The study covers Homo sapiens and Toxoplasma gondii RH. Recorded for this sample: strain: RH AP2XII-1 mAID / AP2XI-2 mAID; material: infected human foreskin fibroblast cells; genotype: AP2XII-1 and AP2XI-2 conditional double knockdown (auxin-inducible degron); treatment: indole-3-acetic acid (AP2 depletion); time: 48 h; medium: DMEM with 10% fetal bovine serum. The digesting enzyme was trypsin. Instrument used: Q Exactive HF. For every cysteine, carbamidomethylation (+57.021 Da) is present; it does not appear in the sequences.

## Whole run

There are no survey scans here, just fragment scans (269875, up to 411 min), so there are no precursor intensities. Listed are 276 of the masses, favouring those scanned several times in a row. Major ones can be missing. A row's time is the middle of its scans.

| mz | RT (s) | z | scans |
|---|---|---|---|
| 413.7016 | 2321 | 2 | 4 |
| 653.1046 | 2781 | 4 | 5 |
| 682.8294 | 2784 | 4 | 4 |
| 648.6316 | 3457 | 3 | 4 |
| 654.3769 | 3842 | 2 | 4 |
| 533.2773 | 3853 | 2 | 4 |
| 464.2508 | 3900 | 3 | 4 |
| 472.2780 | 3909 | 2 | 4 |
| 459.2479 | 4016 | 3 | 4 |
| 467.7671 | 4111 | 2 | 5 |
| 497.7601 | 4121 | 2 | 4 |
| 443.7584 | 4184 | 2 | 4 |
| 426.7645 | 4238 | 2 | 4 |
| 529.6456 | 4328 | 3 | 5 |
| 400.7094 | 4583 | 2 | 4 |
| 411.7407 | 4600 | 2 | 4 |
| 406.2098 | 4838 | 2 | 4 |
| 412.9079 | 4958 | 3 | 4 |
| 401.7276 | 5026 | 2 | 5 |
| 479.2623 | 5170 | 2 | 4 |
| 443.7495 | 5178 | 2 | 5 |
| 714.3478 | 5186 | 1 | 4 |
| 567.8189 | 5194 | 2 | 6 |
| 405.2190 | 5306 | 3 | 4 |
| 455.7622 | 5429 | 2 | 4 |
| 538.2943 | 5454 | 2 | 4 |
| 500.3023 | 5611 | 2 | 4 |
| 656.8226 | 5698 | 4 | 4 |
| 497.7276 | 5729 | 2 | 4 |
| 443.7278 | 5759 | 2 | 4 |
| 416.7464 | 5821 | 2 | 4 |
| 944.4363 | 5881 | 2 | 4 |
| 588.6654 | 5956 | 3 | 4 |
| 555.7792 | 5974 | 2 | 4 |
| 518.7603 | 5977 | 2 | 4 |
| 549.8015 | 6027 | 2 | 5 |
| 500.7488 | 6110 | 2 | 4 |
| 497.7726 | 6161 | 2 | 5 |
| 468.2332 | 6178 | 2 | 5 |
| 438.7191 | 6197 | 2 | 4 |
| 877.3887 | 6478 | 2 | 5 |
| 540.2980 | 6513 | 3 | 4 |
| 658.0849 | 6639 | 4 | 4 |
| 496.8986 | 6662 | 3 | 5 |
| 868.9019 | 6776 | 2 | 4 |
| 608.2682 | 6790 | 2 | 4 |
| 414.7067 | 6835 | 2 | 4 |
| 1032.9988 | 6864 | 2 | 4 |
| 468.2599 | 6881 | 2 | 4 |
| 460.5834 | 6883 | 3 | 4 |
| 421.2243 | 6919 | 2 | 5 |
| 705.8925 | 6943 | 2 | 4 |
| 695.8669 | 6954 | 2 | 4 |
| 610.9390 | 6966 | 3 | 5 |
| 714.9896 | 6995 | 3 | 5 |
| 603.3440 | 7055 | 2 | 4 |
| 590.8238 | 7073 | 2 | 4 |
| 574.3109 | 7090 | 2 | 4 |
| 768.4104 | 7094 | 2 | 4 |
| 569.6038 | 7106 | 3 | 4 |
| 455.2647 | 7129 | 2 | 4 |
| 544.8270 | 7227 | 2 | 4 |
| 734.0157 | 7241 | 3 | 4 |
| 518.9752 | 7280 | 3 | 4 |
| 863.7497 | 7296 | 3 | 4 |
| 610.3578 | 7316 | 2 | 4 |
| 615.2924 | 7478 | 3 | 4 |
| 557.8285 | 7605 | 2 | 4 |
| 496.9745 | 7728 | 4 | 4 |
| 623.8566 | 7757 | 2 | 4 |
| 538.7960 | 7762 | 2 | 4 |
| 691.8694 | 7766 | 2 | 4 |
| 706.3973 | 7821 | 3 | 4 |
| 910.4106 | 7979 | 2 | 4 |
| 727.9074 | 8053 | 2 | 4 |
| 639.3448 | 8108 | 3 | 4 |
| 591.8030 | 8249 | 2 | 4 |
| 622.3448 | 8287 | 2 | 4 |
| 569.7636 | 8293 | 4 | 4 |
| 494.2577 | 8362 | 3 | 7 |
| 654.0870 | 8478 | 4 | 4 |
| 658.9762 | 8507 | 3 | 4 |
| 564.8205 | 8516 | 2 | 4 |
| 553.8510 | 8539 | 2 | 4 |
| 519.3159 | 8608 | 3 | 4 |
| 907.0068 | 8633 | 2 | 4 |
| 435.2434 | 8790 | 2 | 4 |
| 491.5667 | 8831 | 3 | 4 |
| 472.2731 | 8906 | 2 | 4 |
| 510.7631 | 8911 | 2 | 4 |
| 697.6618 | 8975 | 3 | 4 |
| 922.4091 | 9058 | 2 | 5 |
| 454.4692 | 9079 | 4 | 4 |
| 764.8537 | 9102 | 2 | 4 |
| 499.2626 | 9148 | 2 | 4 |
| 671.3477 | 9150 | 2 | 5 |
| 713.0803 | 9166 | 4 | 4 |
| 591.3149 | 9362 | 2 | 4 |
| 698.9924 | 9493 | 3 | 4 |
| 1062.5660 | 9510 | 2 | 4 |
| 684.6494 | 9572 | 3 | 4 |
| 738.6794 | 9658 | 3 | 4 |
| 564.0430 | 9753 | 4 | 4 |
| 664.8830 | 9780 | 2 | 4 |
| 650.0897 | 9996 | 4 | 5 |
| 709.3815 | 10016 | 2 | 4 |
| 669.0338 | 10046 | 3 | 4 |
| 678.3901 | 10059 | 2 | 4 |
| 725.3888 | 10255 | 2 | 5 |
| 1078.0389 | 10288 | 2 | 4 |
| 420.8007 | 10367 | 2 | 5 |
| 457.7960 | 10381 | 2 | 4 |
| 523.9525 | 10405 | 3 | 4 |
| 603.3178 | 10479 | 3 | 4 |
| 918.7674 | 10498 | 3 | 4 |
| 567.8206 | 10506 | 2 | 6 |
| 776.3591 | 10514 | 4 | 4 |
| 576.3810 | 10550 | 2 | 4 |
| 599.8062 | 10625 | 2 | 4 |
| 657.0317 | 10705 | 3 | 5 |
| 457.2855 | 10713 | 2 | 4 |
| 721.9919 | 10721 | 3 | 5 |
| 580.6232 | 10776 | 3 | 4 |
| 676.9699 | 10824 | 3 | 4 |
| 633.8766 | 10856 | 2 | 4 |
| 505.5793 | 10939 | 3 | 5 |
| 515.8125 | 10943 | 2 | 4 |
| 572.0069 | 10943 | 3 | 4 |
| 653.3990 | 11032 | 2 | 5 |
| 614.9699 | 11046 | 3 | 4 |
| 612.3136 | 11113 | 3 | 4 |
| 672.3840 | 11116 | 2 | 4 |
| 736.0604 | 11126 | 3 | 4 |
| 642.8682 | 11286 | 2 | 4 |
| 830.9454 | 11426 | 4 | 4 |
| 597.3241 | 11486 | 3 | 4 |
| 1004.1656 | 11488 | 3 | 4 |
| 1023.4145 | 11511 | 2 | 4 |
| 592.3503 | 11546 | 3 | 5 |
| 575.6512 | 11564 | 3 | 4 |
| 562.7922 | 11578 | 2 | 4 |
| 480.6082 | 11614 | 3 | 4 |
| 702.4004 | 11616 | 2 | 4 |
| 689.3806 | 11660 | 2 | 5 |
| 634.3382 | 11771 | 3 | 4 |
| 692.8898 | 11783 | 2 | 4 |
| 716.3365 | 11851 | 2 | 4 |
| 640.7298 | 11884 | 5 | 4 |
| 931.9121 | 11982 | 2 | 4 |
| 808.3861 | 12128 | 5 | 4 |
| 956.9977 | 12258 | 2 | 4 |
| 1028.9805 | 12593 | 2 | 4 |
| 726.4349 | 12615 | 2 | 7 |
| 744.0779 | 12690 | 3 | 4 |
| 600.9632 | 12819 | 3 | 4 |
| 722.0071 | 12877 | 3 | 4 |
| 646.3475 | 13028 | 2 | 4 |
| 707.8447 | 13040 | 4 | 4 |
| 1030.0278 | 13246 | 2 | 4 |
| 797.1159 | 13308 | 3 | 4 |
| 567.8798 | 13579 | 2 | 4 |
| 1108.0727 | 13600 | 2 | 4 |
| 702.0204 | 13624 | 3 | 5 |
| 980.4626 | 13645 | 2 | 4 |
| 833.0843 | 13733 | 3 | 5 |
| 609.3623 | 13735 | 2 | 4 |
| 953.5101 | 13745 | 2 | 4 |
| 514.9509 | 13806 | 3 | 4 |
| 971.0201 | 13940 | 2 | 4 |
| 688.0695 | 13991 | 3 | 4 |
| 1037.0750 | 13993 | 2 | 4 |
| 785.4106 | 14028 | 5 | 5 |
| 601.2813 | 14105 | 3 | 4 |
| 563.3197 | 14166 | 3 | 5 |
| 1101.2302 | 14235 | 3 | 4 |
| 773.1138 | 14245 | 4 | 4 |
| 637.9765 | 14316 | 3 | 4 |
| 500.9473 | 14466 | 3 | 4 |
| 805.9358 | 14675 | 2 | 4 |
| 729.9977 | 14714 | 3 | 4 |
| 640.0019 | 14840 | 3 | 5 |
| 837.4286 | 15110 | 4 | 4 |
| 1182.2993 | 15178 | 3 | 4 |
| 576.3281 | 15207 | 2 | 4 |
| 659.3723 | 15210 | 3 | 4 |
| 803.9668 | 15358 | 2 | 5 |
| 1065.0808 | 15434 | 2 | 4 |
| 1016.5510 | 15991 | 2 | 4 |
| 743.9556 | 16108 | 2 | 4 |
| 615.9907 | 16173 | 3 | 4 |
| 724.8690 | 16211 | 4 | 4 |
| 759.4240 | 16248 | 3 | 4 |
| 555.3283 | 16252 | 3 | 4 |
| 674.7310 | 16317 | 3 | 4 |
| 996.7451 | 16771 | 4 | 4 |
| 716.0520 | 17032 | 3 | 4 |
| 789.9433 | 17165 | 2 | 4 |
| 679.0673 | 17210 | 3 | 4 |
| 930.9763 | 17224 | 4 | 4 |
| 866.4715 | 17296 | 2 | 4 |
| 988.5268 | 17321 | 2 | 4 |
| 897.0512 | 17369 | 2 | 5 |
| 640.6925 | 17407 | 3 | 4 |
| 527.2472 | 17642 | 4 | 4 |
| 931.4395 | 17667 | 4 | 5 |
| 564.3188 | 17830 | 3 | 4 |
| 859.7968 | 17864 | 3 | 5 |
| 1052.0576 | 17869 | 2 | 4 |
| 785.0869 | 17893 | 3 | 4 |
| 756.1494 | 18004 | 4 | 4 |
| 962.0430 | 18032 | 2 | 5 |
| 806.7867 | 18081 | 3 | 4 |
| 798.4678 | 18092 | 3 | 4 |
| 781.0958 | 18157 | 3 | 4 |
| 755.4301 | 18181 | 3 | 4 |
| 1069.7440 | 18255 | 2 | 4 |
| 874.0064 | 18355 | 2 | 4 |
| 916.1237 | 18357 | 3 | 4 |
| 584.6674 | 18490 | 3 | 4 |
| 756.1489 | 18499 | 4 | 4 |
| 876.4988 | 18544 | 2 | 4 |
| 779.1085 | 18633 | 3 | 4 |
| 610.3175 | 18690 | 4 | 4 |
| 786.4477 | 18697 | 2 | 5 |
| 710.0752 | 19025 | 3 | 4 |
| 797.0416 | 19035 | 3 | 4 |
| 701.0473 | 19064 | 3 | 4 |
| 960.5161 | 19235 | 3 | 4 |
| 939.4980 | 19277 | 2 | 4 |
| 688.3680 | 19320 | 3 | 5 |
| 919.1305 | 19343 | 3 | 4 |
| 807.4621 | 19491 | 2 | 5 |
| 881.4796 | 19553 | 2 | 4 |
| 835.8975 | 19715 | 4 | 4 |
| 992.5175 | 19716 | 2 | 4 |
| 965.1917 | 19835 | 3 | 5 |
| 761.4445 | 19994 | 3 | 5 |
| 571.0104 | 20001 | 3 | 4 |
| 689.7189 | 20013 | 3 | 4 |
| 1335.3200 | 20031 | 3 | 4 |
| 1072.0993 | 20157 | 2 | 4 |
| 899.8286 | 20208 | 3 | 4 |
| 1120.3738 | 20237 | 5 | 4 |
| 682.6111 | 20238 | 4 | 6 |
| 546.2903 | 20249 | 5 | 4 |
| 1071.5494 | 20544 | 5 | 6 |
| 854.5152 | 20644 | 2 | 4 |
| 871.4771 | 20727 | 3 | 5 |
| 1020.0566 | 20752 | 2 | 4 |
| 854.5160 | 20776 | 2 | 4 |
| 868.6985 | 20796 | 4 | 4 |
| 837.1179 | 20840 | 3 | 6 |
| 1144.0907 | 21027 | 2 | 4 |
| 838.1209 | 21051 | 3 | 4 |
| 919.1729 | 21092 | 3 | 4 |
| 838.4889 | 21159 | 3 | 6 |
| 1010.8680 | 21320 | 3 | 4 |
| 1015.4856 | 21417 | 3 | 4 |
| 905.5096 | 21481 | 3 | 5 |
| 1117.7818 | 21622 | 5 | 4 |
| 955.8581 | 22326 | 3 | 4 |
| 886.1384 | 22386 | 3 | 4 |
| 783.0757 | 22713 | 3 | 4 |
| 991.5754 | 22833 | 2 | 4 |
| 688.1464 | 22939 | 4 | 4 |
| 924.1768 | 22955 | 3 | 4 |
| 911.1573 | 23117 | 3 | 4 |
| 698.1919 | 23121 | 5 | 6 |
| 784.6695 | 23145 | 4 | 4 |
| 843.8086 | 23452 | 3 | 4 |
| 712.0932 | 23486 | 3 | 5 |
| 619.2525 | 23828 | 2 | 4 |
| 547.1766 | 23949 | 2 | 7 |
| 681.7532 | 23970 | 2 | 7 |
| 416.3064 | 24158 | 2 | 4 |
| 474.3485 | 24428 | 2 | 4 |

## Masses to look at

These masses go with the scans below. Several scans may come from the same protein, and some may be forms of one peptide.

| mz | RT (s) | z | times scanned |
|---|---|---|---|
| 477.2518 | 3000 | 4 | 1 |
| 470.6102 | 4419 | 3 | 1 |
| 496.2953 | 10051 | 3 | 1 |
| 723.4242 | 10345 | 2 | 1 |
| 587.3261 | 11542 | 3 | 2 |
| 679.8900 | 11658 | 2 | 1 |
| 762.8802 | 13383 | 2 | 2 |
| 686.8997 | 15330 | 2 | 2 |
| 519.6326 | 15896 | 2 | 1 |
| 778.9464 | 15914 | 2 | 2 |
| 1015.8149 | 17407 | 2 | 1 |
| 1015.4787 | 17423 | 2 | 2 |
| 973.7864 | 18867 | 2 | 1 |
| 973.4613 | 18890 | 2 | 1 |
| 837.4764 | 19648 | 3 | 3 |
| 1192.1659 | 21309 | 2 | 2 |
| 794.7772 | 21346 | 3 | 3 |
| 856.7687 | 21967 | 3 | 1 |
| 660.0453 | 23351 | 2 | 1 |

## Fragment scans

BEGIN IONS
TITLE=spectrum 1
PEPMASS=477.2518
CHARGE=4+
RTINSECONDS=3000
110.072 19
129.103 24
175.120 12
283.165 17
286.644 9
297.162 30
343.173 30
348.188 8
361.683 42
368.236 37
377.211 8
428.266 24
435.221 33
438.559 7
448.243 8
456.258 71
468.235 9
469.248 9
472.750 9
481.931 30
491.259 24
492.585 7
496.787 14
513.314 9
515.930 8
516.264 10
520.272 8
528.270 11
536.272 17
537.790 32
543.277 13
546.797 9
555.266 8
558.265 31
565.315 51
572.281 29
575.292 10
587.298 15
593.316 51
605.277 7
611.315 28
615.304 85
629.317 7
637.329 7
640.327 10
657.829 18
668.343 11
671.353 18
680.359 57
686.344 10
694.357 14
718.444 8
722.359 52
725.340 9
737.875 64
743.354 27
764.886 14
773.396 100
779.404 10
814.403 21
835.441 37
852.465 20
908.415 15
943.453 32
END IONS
Marked peaks:
immonium H 110.072
y1-H2O 129.103
y5²⁺ 286.644
b5²⁺ 297.162
b3 343.173
y3 348.188
b6²⁺ 361.683
a4 428.266
y4 435.221
y11³⁺ 438.559
b4 456.258
parent-H2O⁴⁺ 472.750
b12³⁺ 491.259
b13³⁺ 520.272
y9²⁺ 536.272
b9-H2O²⁺ 537.790
b9²⁺ 546.797
y5 572.281
b15³⁺ 587.298
b5 593.316
b10²⁺ 611.315
y6-NH3 668.343
b6 722.359
y13-H2O²⁺ 773.396
y7 814.403
b7 835.441
y8 943.453
Shortlist: {"RGELHELKEELHSSNK": "99%"}
Source protein: AP complex subunit beta (BN1205_090420, B9QK09, Toxoplasma gondii)

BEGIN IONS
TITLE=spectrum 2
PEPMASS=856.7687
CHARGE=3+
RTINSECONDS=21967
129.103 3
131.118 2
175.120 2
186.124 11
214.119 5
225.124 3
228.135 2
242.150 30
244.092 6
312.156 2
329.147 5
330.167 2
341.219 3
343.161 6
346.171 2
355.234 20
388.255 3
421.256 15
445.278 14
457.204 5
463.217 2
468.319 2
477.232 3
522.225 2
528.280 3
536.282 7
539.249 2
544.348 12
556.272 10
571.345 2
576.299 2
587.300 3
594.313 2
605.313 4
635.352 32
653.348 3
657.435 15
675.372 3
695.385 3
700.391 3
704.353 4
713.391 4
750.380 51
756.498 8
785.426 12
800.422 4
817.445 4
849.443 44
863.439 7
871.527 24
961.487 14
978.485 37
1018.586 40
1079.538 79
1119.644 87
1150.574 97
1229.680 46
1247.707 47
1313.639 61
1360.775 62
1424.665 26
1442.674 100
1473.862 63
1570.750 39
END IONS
Marked peaks:
y1 175.120
a2 186.124
b2 214.119
QV internal 228.135
DQ internal 244.092
LSE-H2O internal 312.156
b3 329.147
LSE internal 330.167
QVL internal 341.219
VDQ internal 343.161
y3 421.256
b4 457.204
a5 528.280
y4 536.282
b5-NH3 539.249
b5 556.272
y5 635.352
y6 750.380
y7 849.443
y8 978.485
y9 1079.538
y10 1150.574
y11 1313.639
y12-H2O 1424.665
y12 1442.674
Shortlist: {"NVDQVLSELKEYATEVDVDFVR": "99%"}
Source protein: AP complex subunit beta (BN1205_090420, B9QK09, Toxoplasma gondii)

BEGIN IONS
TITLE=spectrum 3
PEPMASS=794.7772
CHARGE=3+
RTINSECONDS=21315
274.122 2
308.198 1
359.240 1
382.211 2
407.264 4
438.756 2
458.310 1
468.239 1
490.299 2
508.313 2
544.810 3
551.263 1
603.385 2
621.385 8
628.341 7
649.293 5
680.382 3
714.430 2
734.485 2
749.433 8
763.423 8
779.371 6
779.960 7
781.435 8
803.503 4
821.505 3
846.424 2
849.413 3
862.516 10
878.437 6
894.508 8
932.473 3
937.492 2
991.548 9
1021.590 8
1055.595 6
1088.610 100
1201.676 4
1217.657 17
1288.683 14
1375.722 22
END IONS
Marked peaks:
b2 274.122
PPL internal 308.198
y3 359.240
PPLV internal 407.264
y4 458.310
PPLVT internal 508.313
y9²⁺ 544.810
b6 680.382
y6 749.433
b7-H2O 763.423
b7 781.435
y7 862.516
b8 894.508
y9 1088.610
y10 1217.657
y11 1288.683
y12 1375.722
Shortlist: {"LCPPLVTLLSAEPEIQYVALR": "99%"}
Source protein: AP complex subunit beta (BN1205_090420, B9QK09, Toxoplasma gondii)

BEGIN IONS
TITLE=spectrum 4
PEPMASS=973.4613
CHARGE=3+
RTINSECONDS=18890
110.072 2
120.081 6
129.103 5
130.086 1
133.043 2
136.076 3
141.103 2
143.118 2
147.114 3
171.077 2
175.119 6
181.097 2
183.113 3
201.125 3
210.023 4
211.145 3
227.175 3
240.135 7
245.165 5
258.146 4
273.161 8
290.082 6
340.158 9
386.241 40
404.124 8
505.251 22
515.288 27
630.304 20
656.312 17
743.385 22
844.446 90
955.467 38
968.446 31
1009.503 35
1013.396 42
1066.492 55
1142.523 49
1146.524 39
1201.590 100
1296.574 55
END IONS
Marked peaks:
y1-H2O 129.103
y1-NH3 130.086
immonium C(cam) 133.043
immonium Y 136.076
y1 147.114
y2-NH3 201.125
PAA internal 240.135
y5²⁺ 258.146
CE internal 290.082
y4 386.241
CEN internal 404.124
y5 515.288
y6 630.304
y12-H2O²⁺ 656.312
y7 743.385
y8 844.446
y9-H2O 955.467
b8 1013.396
b11-H2O 1296.574
Shortlist: {"YPNQYESMISTLCENLETLDEPAAK with an M+2 precursor": "50%", "YPNQYESMISTLCEN(+0.98)LETLDEPAAK with an M+1 precursor": "35%"}
Source protein: AP complex subunit beta (BN1205_090420, B9QK09, Toxoplasma gondii)

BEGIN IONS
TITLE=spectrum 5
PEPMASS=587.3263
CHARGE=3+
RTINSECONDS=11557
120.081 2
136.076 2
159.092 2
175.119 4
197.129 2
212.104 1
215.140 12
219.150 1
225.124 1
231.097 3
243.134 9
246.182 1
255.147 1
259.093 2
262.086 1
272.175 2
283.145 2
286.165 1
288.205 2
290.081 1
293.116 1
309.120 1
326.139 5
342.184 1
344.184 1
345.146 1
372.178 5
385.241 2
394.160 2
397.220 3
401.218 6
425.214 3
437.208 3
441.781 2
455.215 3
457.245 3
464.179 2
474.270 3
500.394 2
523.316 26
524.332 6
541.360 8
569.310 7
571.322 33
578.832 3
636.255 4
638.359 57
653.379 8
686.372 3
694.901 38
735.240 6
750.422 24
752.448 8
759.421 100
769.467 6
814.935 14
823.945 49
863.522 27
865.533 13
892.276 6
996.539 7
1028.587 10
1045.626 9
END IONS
Marked peaks:
immonium Y 136.076
y1 175.119
a2 215.140
b2-H2O 225.124
TE internal 231.097
b2 243.134
EE internal 259.093
EY internal 293.116
a3 344.184
b3 372.178
y6²⁺ 385.241
TEY internal 394.160
y7²⁺ 441.781
y8²⁺ 523.316
y4-NH3 524.332
y4 541.360
y9-H2O²⁺ 578.832
y10²⁺ 638.359
y5-NH3 653.379
y11²⁺ 694.901
y12-H2O²⁺ 750.422
y6-NH3 752.448
y12²⁺ 759.421
y6 769.467
y13-H2O²⁺ 814.935
y13²⁺ 823.945
y7-NH3 865.533
y8-NH3 1028.587
y8 1045.626
Shortlist: {"LEEITEYLVEPLRR": "99%"}
Source protein: AP complex subunit beta (BN1205_090420, B9QK09, Toxoplasma gondii)

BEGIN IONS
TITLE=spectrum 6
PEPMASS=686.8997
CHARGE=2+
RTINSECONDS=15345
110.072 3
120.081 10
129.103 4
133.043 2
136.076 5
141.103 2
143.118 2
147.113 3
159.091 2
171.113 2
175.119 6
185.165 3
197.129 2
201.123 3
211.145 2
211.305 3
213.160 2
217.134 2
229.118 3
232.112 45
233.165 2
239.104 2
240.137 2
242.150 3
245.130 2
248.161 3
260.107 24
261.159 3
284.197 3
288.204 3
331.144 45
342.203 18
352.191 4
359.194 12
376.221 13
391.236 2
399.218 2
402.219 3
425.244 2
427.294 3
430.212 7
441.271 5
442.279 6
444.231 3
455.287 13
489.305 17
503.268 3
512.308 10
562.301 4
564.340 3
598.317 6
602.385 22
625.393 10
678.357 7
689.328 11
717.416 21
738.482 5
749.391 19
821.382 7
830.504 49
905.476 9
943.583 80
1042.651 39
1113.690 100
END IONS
Marked peaks:
y1-H2O 129.103
a1 133.043
VA-CO internal 143.118
y1 147.113
VA internal 171.113
VL-CO internal 185.165
LD-CO internal 201.123
VL internal 213.160
LD internal 229.118
a2 232.112
IQ internal 242.150
y2 248.161
b2 260.107
AVL internal 284.197
b3 331.144
LLD internal 342.203
y3-NH3 359.194
y3 376.221
a4 402.219
b4 430.212
VLLD internal 441.271
LLDL internal 455.287
y4 489.305
y5 602.385
y6 717.416
y7 830.504
y8 943.583
y9 1042.651
y10 1113.690
Shortlist: {"CVAVLLDLIQTK": "99%"}
Source protein: AP complex subunit beta (BN1205_090420, B9QK09, Toxoplasma gondii)

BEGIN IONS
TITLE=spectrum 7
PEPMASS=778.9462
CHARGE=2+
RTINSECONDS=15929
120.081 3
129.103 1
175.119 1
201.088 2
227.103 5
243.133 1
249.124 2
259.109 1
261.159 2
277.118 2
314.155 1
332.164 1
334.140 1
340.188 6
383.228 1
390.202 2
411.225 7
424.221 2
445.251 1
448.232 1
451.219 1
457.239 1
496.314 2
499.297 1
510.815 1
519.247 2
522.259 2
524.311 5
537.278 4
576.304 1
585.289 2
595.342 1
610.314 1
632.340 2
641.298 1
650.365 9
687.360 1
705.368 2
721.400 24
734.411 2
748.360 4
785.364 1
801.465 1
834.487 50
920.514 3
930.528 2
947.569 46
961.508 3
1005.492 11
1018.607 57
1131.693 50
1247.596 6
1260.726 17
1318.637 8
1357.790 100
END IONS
Marked peaks:
immonium F 120.081
y1 175.119
PE internal 227.103
EL internal 243.133
TF internal 249.124
PEL internal 340.188
PELA internal 411.225
b5-NH3 522.259
PELAI internal 524.311
y4 537.278
b6 610.314
y5 650.365
y6 721.400
y7 834.487
y8 947.569
y9 1018.607
y10 1131.693
y11 1260.726
y12 1357.790
Shortlist: {"AQPELAILAINTFR": "99%"}
Source protein: AP complex subunit beta (BN1205_090420, B9QK09, Toxoplasma gondii)

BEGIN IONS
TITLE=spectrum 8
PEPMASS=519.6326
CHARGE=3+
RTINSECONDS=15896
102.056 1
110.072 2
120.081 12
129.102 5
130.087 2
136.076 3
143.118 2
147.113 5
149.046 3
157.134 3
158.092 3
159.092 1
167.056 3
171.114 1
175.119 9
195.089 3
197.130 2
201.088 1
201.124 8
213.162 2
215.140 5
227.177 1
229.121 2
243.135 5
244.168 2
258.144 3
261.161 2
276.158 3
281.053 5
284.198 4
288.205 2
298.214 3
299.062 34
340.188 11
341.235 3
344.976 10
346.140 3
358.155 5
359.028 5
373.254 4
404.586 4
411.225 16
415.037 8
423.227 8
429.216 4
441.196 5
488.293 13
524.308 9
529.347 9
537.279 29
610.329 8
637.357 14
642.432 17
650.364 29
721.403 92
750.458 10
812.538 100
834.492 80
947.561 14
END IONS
The same neutral mass as scan 7, in a different charge state. The peaks in common include scan 7's b6, y1, y4, y5, y6, y7 and y8.
Marked peaks:
immonium E 102.056
immonium F 120.081
y1-NH3 158.092
y1 175.119
EL-CO internal 215.140
IL internal 227.177
EL internal 243.135
LAI internal 298.214
PEL internal 340.188
PELA internal 411.225
y3 423.227
PELAI internal 524.308
y4 537.279
b6 610.329
y5 650.364
y6 721.403
y7 834.492
y8 947.561
Shortlist: {"AQPELAILAINTFR": "99%"}
Source protein: AP complex subunit beta (BN1205_090420, B9QK09, Toxoplasma gondii)

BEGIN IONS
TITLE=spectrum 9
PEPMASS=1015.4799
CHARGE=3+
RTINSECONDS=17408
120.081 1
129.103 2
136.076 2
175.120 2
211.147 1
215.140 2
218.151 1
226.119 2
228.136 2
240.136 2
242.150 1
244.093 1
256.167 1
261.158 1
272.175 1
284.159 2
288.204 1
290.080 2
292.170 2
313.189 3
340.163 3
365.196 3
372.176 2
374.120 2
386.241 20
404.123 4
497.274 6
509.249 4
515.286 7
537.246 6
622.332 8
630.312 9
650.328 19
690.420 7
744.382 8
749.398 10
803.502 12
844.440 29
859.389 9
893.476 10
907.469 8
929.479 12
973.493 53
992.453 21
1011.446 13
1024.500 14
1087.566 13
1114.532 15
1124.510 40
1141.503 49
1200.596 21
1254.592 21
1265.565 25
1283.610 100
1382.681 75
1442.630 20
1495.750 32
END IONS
Marked peaks:
y1-H2O 129.103
immonium Y 136.076
y2 218.151
PAA internal 240.136
b2 292.170
PNQ internal 340.163
y4 386.241
CEN internal 404.123
y5-H2O 497.274
y5 515.286
y6 630.312
y8 844.440
y9 973.493
b8-H2O 992.453
b9 1141.503
y11 1200.596
b10 1254.592
b21²⁺ 1265.565
Shortlist: {"KYPNQYESMISTLCENLETLDEPAAK": "90%"}
Source protein: AP complex subunit beta (BN1205_090420, B9QK09, Toxoplasma gondii)

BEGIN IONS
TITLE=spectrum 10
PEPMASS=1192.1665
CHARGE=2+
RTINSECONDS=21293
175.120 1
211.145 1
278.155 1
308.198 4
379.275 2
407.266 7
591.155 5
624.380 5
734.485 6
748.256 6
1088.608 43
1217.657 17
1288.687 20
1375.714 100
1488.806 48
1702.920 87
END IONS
Marked peaks:
y1 175.120
PL internal 211.145
PPL internal 308.198
PPLV internal 407.266
y9 1088.608
y10 1217.657
y11 1288.687
y12 1375.714
y13 1488.806
y15 1702.920
Shortlist: {"LCPPLVTLLSAEPEIQYVALR with an M+1 precursor": "90%"}
Source protein: AP complex subunit beta (BN1205_090420, B9QK09, Toxoplasma gondii)

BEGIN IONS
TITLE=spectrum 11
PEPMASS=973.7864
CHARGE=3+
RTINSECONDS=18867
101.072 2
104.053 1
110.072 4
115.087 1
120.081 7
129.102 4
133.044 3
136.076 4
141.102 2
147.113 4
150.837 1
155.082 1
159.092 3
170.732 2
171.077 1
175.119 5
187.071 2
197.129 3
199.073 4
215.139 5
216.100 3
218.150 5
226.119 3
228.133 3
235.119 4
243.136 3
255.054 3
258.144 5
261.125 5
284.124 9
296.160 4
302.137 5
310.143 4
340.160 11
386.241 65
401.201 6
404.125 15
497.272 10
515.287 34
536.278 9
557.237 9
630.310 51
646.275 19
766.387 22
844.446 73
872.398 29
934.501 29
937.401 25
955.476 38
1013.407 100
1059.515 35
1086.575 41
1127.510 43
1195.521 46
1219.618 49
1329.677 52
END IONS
Marked peaks:
immonium Q 101.072
immonium M 104.053
y1-H2O 129.102
immonium C(cam) 133.044
immonium Y 136.076
y1 147.113
TL-H2O internal 197.129
TL internal 215.139
y2 218.150
NL internal 228.133
LE internal 243.136
y5²⁺ 258.144
b2 261.125
PNQ internal 340.160
y4 386.241
CEN internal 404.125
y5-H2O 497.272
y5 515.287
y6 630.310
y8 844.446
y9-H2O 955.476
b8 1013.407
y10 1086.575
b10-H2O 1195.521
y12 1329.677
Shortlist: {"YPNQYESMISTLCENLETLDEPAAK with an M+3 precursor": "90%"}
Source protein: AP complex subunit beta (BN1205_090420, B9QK09, Toxoplasma gondii)

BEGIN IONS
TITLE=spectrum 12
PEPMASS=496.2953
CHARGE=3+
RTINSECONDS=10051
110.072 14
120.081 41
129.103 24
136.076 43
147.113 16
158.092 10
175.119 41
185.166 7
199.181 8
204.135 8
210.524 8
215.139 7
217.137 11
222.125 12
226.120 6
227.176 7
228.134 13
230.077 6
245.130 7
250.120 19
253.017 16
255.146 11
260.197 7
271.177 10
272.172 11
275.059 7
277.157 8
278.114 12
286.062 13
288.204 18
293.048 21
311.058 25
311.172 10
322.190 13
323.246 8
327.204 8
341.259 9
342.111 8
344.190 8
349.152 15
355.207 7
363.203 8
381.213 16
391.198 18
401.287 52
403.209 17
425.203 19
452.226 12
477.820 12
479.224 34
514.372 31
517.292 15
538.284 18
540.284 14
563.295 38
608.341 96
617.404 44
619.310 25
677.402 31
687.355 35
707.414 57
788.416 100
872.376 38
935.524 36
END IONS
Marked peaks:
y1-H2O 129.103
immonium Y 136.076
y1 147.113
b3-H2O 323.246
VIN internal 327.204
b3 341.259
NYA internal 349.152
y3-H2O 363.203
y3 381.213
INY internal 391.198
y5 608.341
b5 617.404
y6 707.414
Shortlist: {"KLVYLYVINYAK": "99%"}
Source protein: AP complex subunit beta (BN1205_090420, B9QK09, Toxoplasma gondii)

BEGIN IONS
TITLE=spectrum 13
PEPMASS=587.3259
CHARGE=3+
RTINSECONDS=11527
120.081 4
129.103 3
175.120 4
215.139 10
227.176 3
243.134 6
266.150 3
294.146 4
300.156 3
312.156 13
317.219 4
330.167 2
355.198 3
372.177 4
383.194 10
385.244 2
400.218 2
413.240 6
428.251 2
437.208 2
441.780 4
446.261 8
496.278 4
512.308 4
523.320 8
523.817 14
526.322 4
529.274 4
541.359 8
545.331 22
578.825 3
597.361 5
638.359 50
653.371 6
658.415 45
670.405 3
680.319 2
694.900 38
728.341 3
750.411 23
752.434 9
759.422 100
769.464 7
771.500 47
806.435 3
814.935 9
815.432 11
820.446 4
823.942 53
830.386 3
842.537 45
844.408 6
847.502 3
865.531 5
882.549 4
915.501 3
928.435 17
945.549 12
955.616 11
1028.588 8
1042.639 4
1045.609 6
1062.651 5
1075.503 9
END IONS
Same precursor as scan 5. The peaks in common include that scan's y4, y6, y7²⁺, y8, y10²⁺, y11²⁺, y12²⁺ and y13²⁺.
Marked peaks:
y1 175.120
a2 215.139
b2 243.134
b3 372.177
y7²⁺ 441.780
y4 541.359
y9-H2O²⁺ 578.825
y10²⁺ 638.359
y5-NH3 653.371
y5 670.405
y11²⁺ 694.900
y12-H2O²⁺ 750.411
y12²⁺ 759.422
y6 769.464
y13-H2O²⁺ 814.935
y13-NH3²⁺ 815.432
y13²⁺ 823.942
y7-NH3 865.531
y7 882.549
y8-NH3 1028.588
y8 1045.609
Shortlist: {"LEEITEYLVEPLRR": "99%"}
Source protein: AP complex subunit beta (BN1205_090420, B9QK09, Toxoplasma gondii)
Further peaks fit a co-eluting peptide: ESLALLVEAVK (2+), giving y3 317.219, b3 330.167, y4 446.261, y5 545.331, y6 658.415, y7 771.500, y8 842.537, y9 955.616

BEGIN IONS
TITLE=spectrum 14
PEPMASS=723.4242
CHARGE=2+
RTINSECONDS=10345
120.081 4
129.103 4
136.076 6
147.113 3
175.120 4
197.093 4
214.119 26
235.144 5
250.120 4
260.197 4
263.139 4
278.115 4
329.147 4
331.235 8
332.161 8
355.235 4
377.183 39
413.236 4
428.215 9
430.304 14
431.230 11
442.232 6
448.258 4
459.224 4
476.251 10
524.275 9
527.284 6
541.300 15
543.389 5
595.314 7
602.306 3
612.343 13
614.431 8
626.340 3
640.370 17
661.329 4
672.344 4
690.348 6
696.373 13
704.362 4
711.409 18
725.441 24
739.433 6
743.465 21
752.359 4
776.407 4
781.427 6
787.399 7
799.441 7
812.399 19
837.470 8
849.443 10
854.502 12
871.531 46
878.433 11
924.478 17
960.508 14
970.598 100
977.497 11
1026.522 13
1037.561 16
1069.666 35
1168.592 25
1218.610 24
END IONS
Marked peaks:
y1-H2O 129.103
immonium Y 136.076
y1 147.113
b2-NH3 197.093
b2 214.119
YV-CO internal 235.144
NY-CO internal 250.120
y2 260.197
YV internal 263.139
NY internal 278.115
QEA internal 329.147
y3 331.235
AIVA internal 355.235
b3 377.183
VQEA internal 428.215
y4 430.304
QEAI internal 442.232
a4 448.258
b4-NH3 459.224
b4 476.251
y5 543.389
y6 614.431
y7 743.465
y8-NH3 854.502
y8 871.531
y9 970.598
y10 1069.666
Shortlist: {"VNYVVQEAIVAIK": "99%"}
Source protein: AP complex subunit beta (BN1205_090420, B9QK09, Toxoplasma gondii)

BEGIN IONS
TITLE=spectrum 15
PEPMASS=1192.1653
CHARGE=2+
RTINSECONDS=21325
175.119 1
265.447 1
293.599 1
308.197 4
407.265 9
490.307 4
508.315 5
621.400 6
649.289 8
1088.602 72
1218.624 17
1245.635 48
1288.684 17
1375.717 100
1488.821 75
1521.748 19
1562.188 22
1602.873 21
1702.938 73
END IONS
Marked peaks:
y1 175.119
PPL internal 308.197
PPLV internal 407.265
PPLVT internal 508.315
y9 1088.602
y11 1288.684
y12 1375.717
y13 1488.821
y15 1702.938
Shortlist: {"LCPPLVTLLSAEPEIQYVALR with an M+1 precursor": "90%"}
Source protein: AP complex subunit beta (BN1205_090420, B9QK09, Toxoplasma gondii)

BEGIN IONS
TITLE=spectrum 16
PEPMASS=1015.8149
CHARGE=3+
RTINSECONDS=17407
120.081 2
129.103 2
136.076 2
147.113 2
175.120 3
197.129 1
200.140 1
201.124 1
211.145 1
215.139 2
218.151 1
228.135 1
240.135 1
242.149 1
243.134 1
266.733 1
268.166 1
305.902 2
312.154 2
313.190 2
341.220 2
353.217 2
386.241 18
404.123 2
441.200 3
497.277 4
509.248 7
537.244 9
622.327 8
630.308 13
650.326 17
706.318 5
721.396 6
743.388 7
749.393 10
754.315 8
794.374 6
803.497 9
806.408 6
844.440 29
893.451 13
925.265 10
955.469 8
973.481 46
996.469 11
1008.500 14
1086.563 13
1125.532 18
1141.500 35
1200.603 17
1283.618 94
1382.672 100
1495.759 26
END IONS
Marked peaks:
y1-H2O 129.103
immonium Y 136.076
y1 147.113
y2-H2O 200.140
y2-NH3 201.124
y2 218.151
PAA internal 240.135
y4 386.241
CEN internal 404.123
y5-H2O 497.277
y6 630.308
y7 743.388
b6 794.374
y8 844.440
y9-H2O 955.469
y9 973.481
y10 1086.563
b9 1141.500
y11 1200.603
Shortlist: {"KYPNQYESMISTLCENLETLDEPAAK with an M+1 precursor": "90%"}
Source protein: AP complex subunit beta (BN1205_090420, B9QK09, Toxoplasma gondii)

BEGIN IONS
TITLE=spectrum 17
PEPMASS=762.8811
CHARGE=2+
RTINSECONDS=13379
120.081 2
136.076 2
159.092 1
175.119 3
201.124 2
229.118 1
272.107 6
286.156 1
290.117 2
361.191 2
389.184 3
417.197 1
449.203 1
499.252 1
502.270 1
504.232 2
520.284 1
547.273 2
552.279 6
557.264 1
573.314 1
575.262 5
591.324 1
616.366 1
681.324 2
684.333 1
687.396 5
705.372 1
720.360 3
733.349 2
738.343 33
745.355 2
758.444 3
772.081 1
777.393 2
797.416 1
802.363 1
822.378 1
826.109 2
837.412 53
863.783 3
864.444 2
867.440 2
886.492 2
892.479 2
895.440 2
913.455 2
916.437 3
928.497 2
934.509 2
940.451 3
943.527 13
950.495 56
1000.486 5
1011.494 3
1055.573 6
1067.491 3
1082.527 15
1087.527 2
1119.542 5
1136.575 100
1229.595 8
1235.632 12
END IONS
Marked peaks:
immonium Y 136.076
immonium W 159.092
y1 175.119
b3-H2O 272.107
VW internal 286.156
b3 290.117
a4 361.191
b4 389.184
MVW internal 417.197
VGEY internal 449.203
SMVW internal 504.232
a5 547.273
y4 552.279
b5 575.262
y5 681.324
y6 738.343
y7 837.412
y8 950.495
y9-NH3 1119.542
y9 1136.575
Shortlist: {"ASMVWIVGEYVDR": "99%"}
Source protein: AP complex subunit beta (BN1205_090420, B9QK09, Toxoplasma gondii)

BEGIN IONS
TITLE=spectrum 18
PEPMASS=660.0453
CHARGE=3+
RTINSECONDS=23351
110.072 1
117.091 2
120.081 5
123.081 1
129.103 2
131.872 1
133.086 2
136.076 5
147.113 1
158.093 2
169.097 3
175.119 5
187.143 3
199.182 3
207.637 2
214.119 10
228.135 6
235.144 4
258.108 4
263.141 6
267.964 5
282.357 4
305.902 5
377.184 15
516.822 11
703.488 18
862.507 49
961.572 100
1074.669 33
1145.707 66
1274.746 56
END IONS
Marked peaks:
immonium F 120.081
immonium Y 136.076
y1-NH3 158.093
y1 175.119
b2 214.119
VQ internal 228.135
YV-CO internal 235.144
QE internal 258.108
YV internal 263.141
b3 377.184
y7 862.507
y8 961.572
y9 1074.669
y10 1145.707
y11 1274.746
Shortlist: {"VNYVVQEAIVAIKDIFR with an M+1 precursor": "98%"}
Source protein: AP complex subunit beta (BN1205_090420, B9QK09, Toxoplasma gondii)

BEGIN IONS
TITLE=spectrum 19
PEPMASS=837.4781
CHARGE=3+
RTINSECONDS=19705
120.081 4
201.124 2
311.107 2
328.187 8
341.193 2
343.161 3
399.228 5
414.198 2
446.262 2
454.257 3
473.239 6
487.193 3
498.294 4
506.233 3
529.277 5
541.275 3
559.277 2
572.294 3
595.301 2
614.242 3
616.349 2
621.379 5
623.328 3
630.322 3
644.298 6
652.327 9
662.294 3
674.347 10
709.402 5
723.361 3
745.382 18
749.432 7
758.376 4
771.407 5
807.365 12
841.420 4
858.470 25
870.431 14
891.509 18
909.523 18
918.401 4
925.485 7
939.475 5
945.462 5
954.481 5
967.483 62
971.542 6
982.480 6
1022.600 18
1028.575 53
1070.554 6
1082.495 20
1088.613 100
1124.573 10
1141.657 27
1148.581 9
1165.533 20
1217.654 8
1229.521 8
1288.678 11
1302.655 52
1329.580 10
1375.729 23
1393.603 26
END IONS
Relative to scan 3, this peptide measures about 128.10 Da heavier. Recurring here: that scan's y6, y9, y10, y11 and y12. Moved by the same mass: scan 3's b7 to 909.523 (b8 here), b8 to 1022.600 (b9 here).
Marked peaks:
b8-H2O²⁺ 446.262
y5 621.379
b6 709.402
y6 749.432
b8-H2O 891.509
b8 909.523
b9 1022.600
y9 1088.613
y10 1217.654
y11 1288.678
y12 1375.729
Shortlist: {"KLCPPLVTLLSAEPEIQYVALR": "90%"}
Source protein: AP complex subunit beta (BN1205_090420, B9QK09, Toxoplasma gondii)
Further peaks fit a co-eluting peptide: VDIVAINDPFIDLNYM(+15.99)VYM(+15.99)FQYDSTHGK (4+), giving b3 328.187, y3 341.193, b5 498.294, y5 529.277, y6 644.298, y7 807.365, y9 1082.495, y10 1229.521

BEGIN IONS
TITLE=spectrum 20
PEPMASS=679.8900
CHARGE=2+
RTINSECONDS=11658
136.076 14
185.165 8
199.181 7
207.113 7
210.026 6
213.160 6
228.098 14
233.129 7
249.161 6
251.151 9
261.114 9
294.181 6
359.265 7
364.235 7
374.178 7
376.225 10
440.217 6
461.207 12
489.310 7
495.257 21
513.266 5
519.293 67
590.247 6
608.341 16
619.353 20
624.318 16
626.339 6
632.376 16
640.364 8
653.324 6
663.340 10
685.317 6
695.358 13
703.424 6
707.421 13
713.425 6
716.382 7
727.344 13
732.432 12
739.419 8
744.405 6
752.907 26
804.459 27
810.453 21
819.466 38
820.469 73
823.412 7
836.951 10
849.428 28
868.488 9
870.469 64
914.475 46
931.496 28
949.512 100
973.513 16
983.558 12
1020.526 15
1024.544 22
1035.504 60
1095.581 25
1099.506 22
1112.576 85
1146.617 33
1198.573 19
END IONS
Relative to scan 12, the neutral mass is about 128.10 Da lighter. The peaks in common include scan 12's y5 and y6. Shifted by that mass: that scan's b3 to 213.160 (b2 here), b5 to 489.310 (b4 here).
Marked peaks:
immonium Y 136.076
a2 185.165
b2 213.160
b3 376.225
b4 489.310
y4 495.257
y5 608.341
y6 707.421
y7 870.469
y8 983.558
y9 1146.617
Shortlist: {"LVYLYVINYAK": "99%"}
Source protein: AP complex subunit beta (BN1205_090420, B9QK09, Toxoplasma gondii)
Further peaks fit a co-eluting peptide: IIGLDQVAGM(+15.99)SETALPGAFK (3+), giving y2 294.181, y5 519.293, y6 632.376, b6 640.364, y8 804.459

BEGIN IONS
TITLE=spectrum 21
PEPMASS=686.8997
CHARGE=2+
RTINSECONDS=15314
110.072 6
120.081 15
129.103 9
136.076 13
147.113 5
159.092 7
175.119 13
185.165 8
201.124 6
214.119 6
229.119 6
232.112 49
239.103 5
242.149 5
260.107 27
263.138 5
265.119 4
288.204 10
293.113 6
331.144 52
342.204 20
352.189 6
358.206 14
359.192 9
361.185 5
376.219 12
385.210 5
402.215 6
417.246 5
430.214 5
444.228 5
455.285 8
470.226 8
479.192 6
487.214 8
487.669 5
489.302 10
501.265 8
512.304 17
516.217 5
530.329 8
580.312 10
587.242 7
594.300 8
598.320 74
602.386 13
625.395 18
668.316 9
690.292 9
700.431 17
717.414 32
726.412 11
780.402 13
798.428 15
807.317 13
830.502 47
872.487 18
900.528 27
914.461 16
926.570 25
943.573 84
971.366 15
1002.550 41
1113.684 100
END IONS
Same precursor as scan 6. Recurring here: that scan's y1, y3, y4, y5, y6, y7, y8 and y10.
Marked peaks:
y1-H2O 129.103
y1 147.113
LD-CO internal 201.124
LD internal 229.119
a2 232.112
IQ internal 242.149
b2 260.107
b3 331.144
LLD internal 342.204
y3-H2O 358.206
y3-NH3 359.192
y3 376.219
a4 402.215
b4 430.214
LLDL internal 455.285
y4 489.302
y5 602.386
y6 717.414
y7 830.502
y8-NH3 926.570
y8 943.573
y10 1113.684
Shortlist: {"CVAVLLDLIQTK": "99%"}
Source protein: AP complex subunit beta (BN1205_090420, B9QK09, Toxoplasma gondii)

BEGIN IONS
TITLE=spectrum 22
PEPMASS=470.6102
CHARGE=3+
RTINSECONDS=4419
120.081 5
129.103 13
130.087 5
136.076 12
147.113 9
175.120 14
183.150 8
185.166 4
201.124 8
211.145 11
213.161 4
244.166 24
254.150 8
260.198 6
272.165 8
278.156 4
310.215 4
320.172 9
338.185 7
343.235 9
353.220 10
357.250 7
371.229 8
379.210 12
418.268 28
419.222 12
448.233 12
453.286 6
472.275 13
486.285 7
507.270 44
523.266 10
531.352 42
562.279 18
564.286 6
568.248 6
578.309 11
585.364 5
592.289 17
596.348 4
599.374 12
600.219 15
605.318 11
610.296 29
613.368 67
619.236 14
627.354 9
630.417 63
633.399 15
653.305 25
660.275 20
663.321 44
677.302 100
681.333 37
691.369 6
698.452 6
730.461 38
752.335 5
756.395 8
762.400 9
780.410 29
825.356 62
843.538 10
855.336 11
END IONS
Marked peaks:
y1-H2O 129.103
y1-NH3 130.087
y1 147.113
b2 201.124
y2 260.198
b3-H2O 320.172
b3 338.185
VLSA internal 371.229
y4 418.268
b5 523.266
y5 531.352
b6-H2O 592.289
y12-H2O²⁺ 596.348
b6 610.296
y6 630.417
b7-H2O 663.321
b7 681.333
b8 780.410
Shortlist: {"LSHANSAVVLSAIK": "99%"}
Source protein: AP complex subunit beta (BN1205_090420, B9QK09, Toxoplasma gondii)

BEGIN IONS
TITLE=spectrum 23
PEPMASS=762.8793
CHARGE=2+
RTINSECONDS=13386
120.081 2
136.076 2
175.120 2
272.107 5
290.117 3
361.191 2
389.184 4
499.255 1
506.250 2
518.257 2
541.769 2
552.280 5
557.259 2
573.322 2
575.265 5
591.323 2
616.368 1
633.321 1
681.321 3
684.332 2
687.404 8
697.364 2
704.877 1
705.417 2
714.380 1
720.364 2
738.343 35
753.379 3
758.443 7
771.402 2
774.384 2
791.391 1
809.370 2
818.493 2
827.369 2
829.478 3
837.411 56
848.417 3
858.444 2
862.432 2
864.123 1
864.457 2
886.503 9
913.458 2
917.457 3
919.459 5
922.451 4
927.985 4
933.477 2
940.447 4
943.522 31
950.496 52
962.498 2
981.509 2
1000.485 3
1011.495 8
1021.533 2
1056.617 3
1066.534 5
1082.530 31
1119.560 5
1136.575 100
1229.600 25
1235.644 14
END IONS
Same precursor as scan 17 and at about the same time. The peaks in common include scan 17's b5, y1, y4, y5, y6, y7, y8 and y9.
Marked peaks:
immonium Y 136.076
y1 175.120
b3-H2O 272.107
b3 290.117
a4 361.191
b4 389.184
y4 552.280
b5-H2O 557.259
b5 575.265
y5 681.321
y6 738.343
y7 837.411
y8-NH3 933.477
y8 950.496
y9 1136.575
y10 1235.644
Shortlist: {"ASMVWIVGEYVDR": "99%"}
Source protein: AP complex subunit beta (BN1205_090420, B9QK09, Toxoplasma gondii)

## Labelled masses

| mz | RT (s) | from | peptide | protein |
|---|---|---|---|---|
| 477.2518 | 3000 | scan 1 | RGELHELKEELHSSNK | AP complex subunit beta (B9QK09) |
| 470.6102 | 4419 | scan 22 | LSHANSAVVLSAIK | AP complex subunit beta (B9QK09) |
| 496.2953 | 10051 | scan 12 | KLVYLYVINYAK | AP complex subunit beta (B9QK09) |
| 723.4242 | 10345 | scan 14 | VNYVVQEAIVAIK | AP complex subunit beta (B9QK09) |
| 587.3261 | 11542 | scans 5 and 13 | LEEITEYLVEPLRR | AP complex subunit beta (B9QK09) |
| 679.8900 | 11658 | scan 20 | LVYLYVINYAK | AP complex subunit beta (B9QK09) |
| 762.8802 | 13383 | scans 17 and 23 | ASMVWIVGEYVDR | AP complex subunit beta (B9QK09) |
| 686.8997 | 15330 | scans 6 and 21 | CVAVLLDLIQTK | AP complex subunit beta (B9QK09) |
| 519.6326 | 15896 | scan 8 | AQPELAILAINTFR | AP complex subunit beta (B9QK09) |
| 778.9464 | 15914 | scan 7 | AQPELAILAINTFR | AP complex subunit beta (B9QK09) |
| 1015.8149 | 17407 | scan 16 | KYPNQYESMISTLCENLETLDEPAAK with an M+1 precursor | AP complex subunit beta (B9QK09) |
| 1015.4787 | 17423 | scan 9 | KYPNQYESMISTLCENLETLDEPAAK | AP complex subunit beta (B9QK09) |
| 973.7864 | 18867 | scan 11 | YPNQYESMISTLCENLETLDEPAAK with an M+3 precursor | AP complex subunit beta (B9QK09) |
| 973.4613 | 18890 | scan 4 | YPNQYESMISTLCENLETLDEPAAK with an M+2 precursor (uncertain) | AP complex subunit beta (B9QK09) |
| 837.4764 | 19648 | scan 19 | KLCPPLVTLLSAEPEIQYVALR | AP complex subunit beta (B9QK09) |
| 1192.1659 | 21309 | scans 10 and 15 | LCPPLVTLLSAEPEIQYVALR with an M+1 precursor | AP complex subunit beta (B9QK09) |
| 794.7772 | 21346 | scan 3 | LCPPLVTLLSAEPEIQYVALR | AP complex subunit beta (B9QK09) |
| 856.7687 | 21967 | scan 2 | NVDQVLSELKEYATEVDVDFVR | AP complex subunit beta (B9QK09) |
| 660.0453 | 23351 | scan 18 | VNYVVQEAIVAIKDIFR with an M+1 precursor | AP complex subunit beta (B9QK09) |

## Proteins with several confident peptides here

- Scans 1, 2, 3, 4, 5, 6, 7, 8, 9, 10, 11, 12, 13, 14, 15, 16, 17, 18, 19, 20, 21, 22 and 23: 15 peptides of AP complex subunit beta (BN1205_090420, B9QK09, Toxoplasma gondii). These scans cover residues 12-27, 67-92, 115-128, 251-264, 285-306, 352-373 and 393-460 of its 924 residues.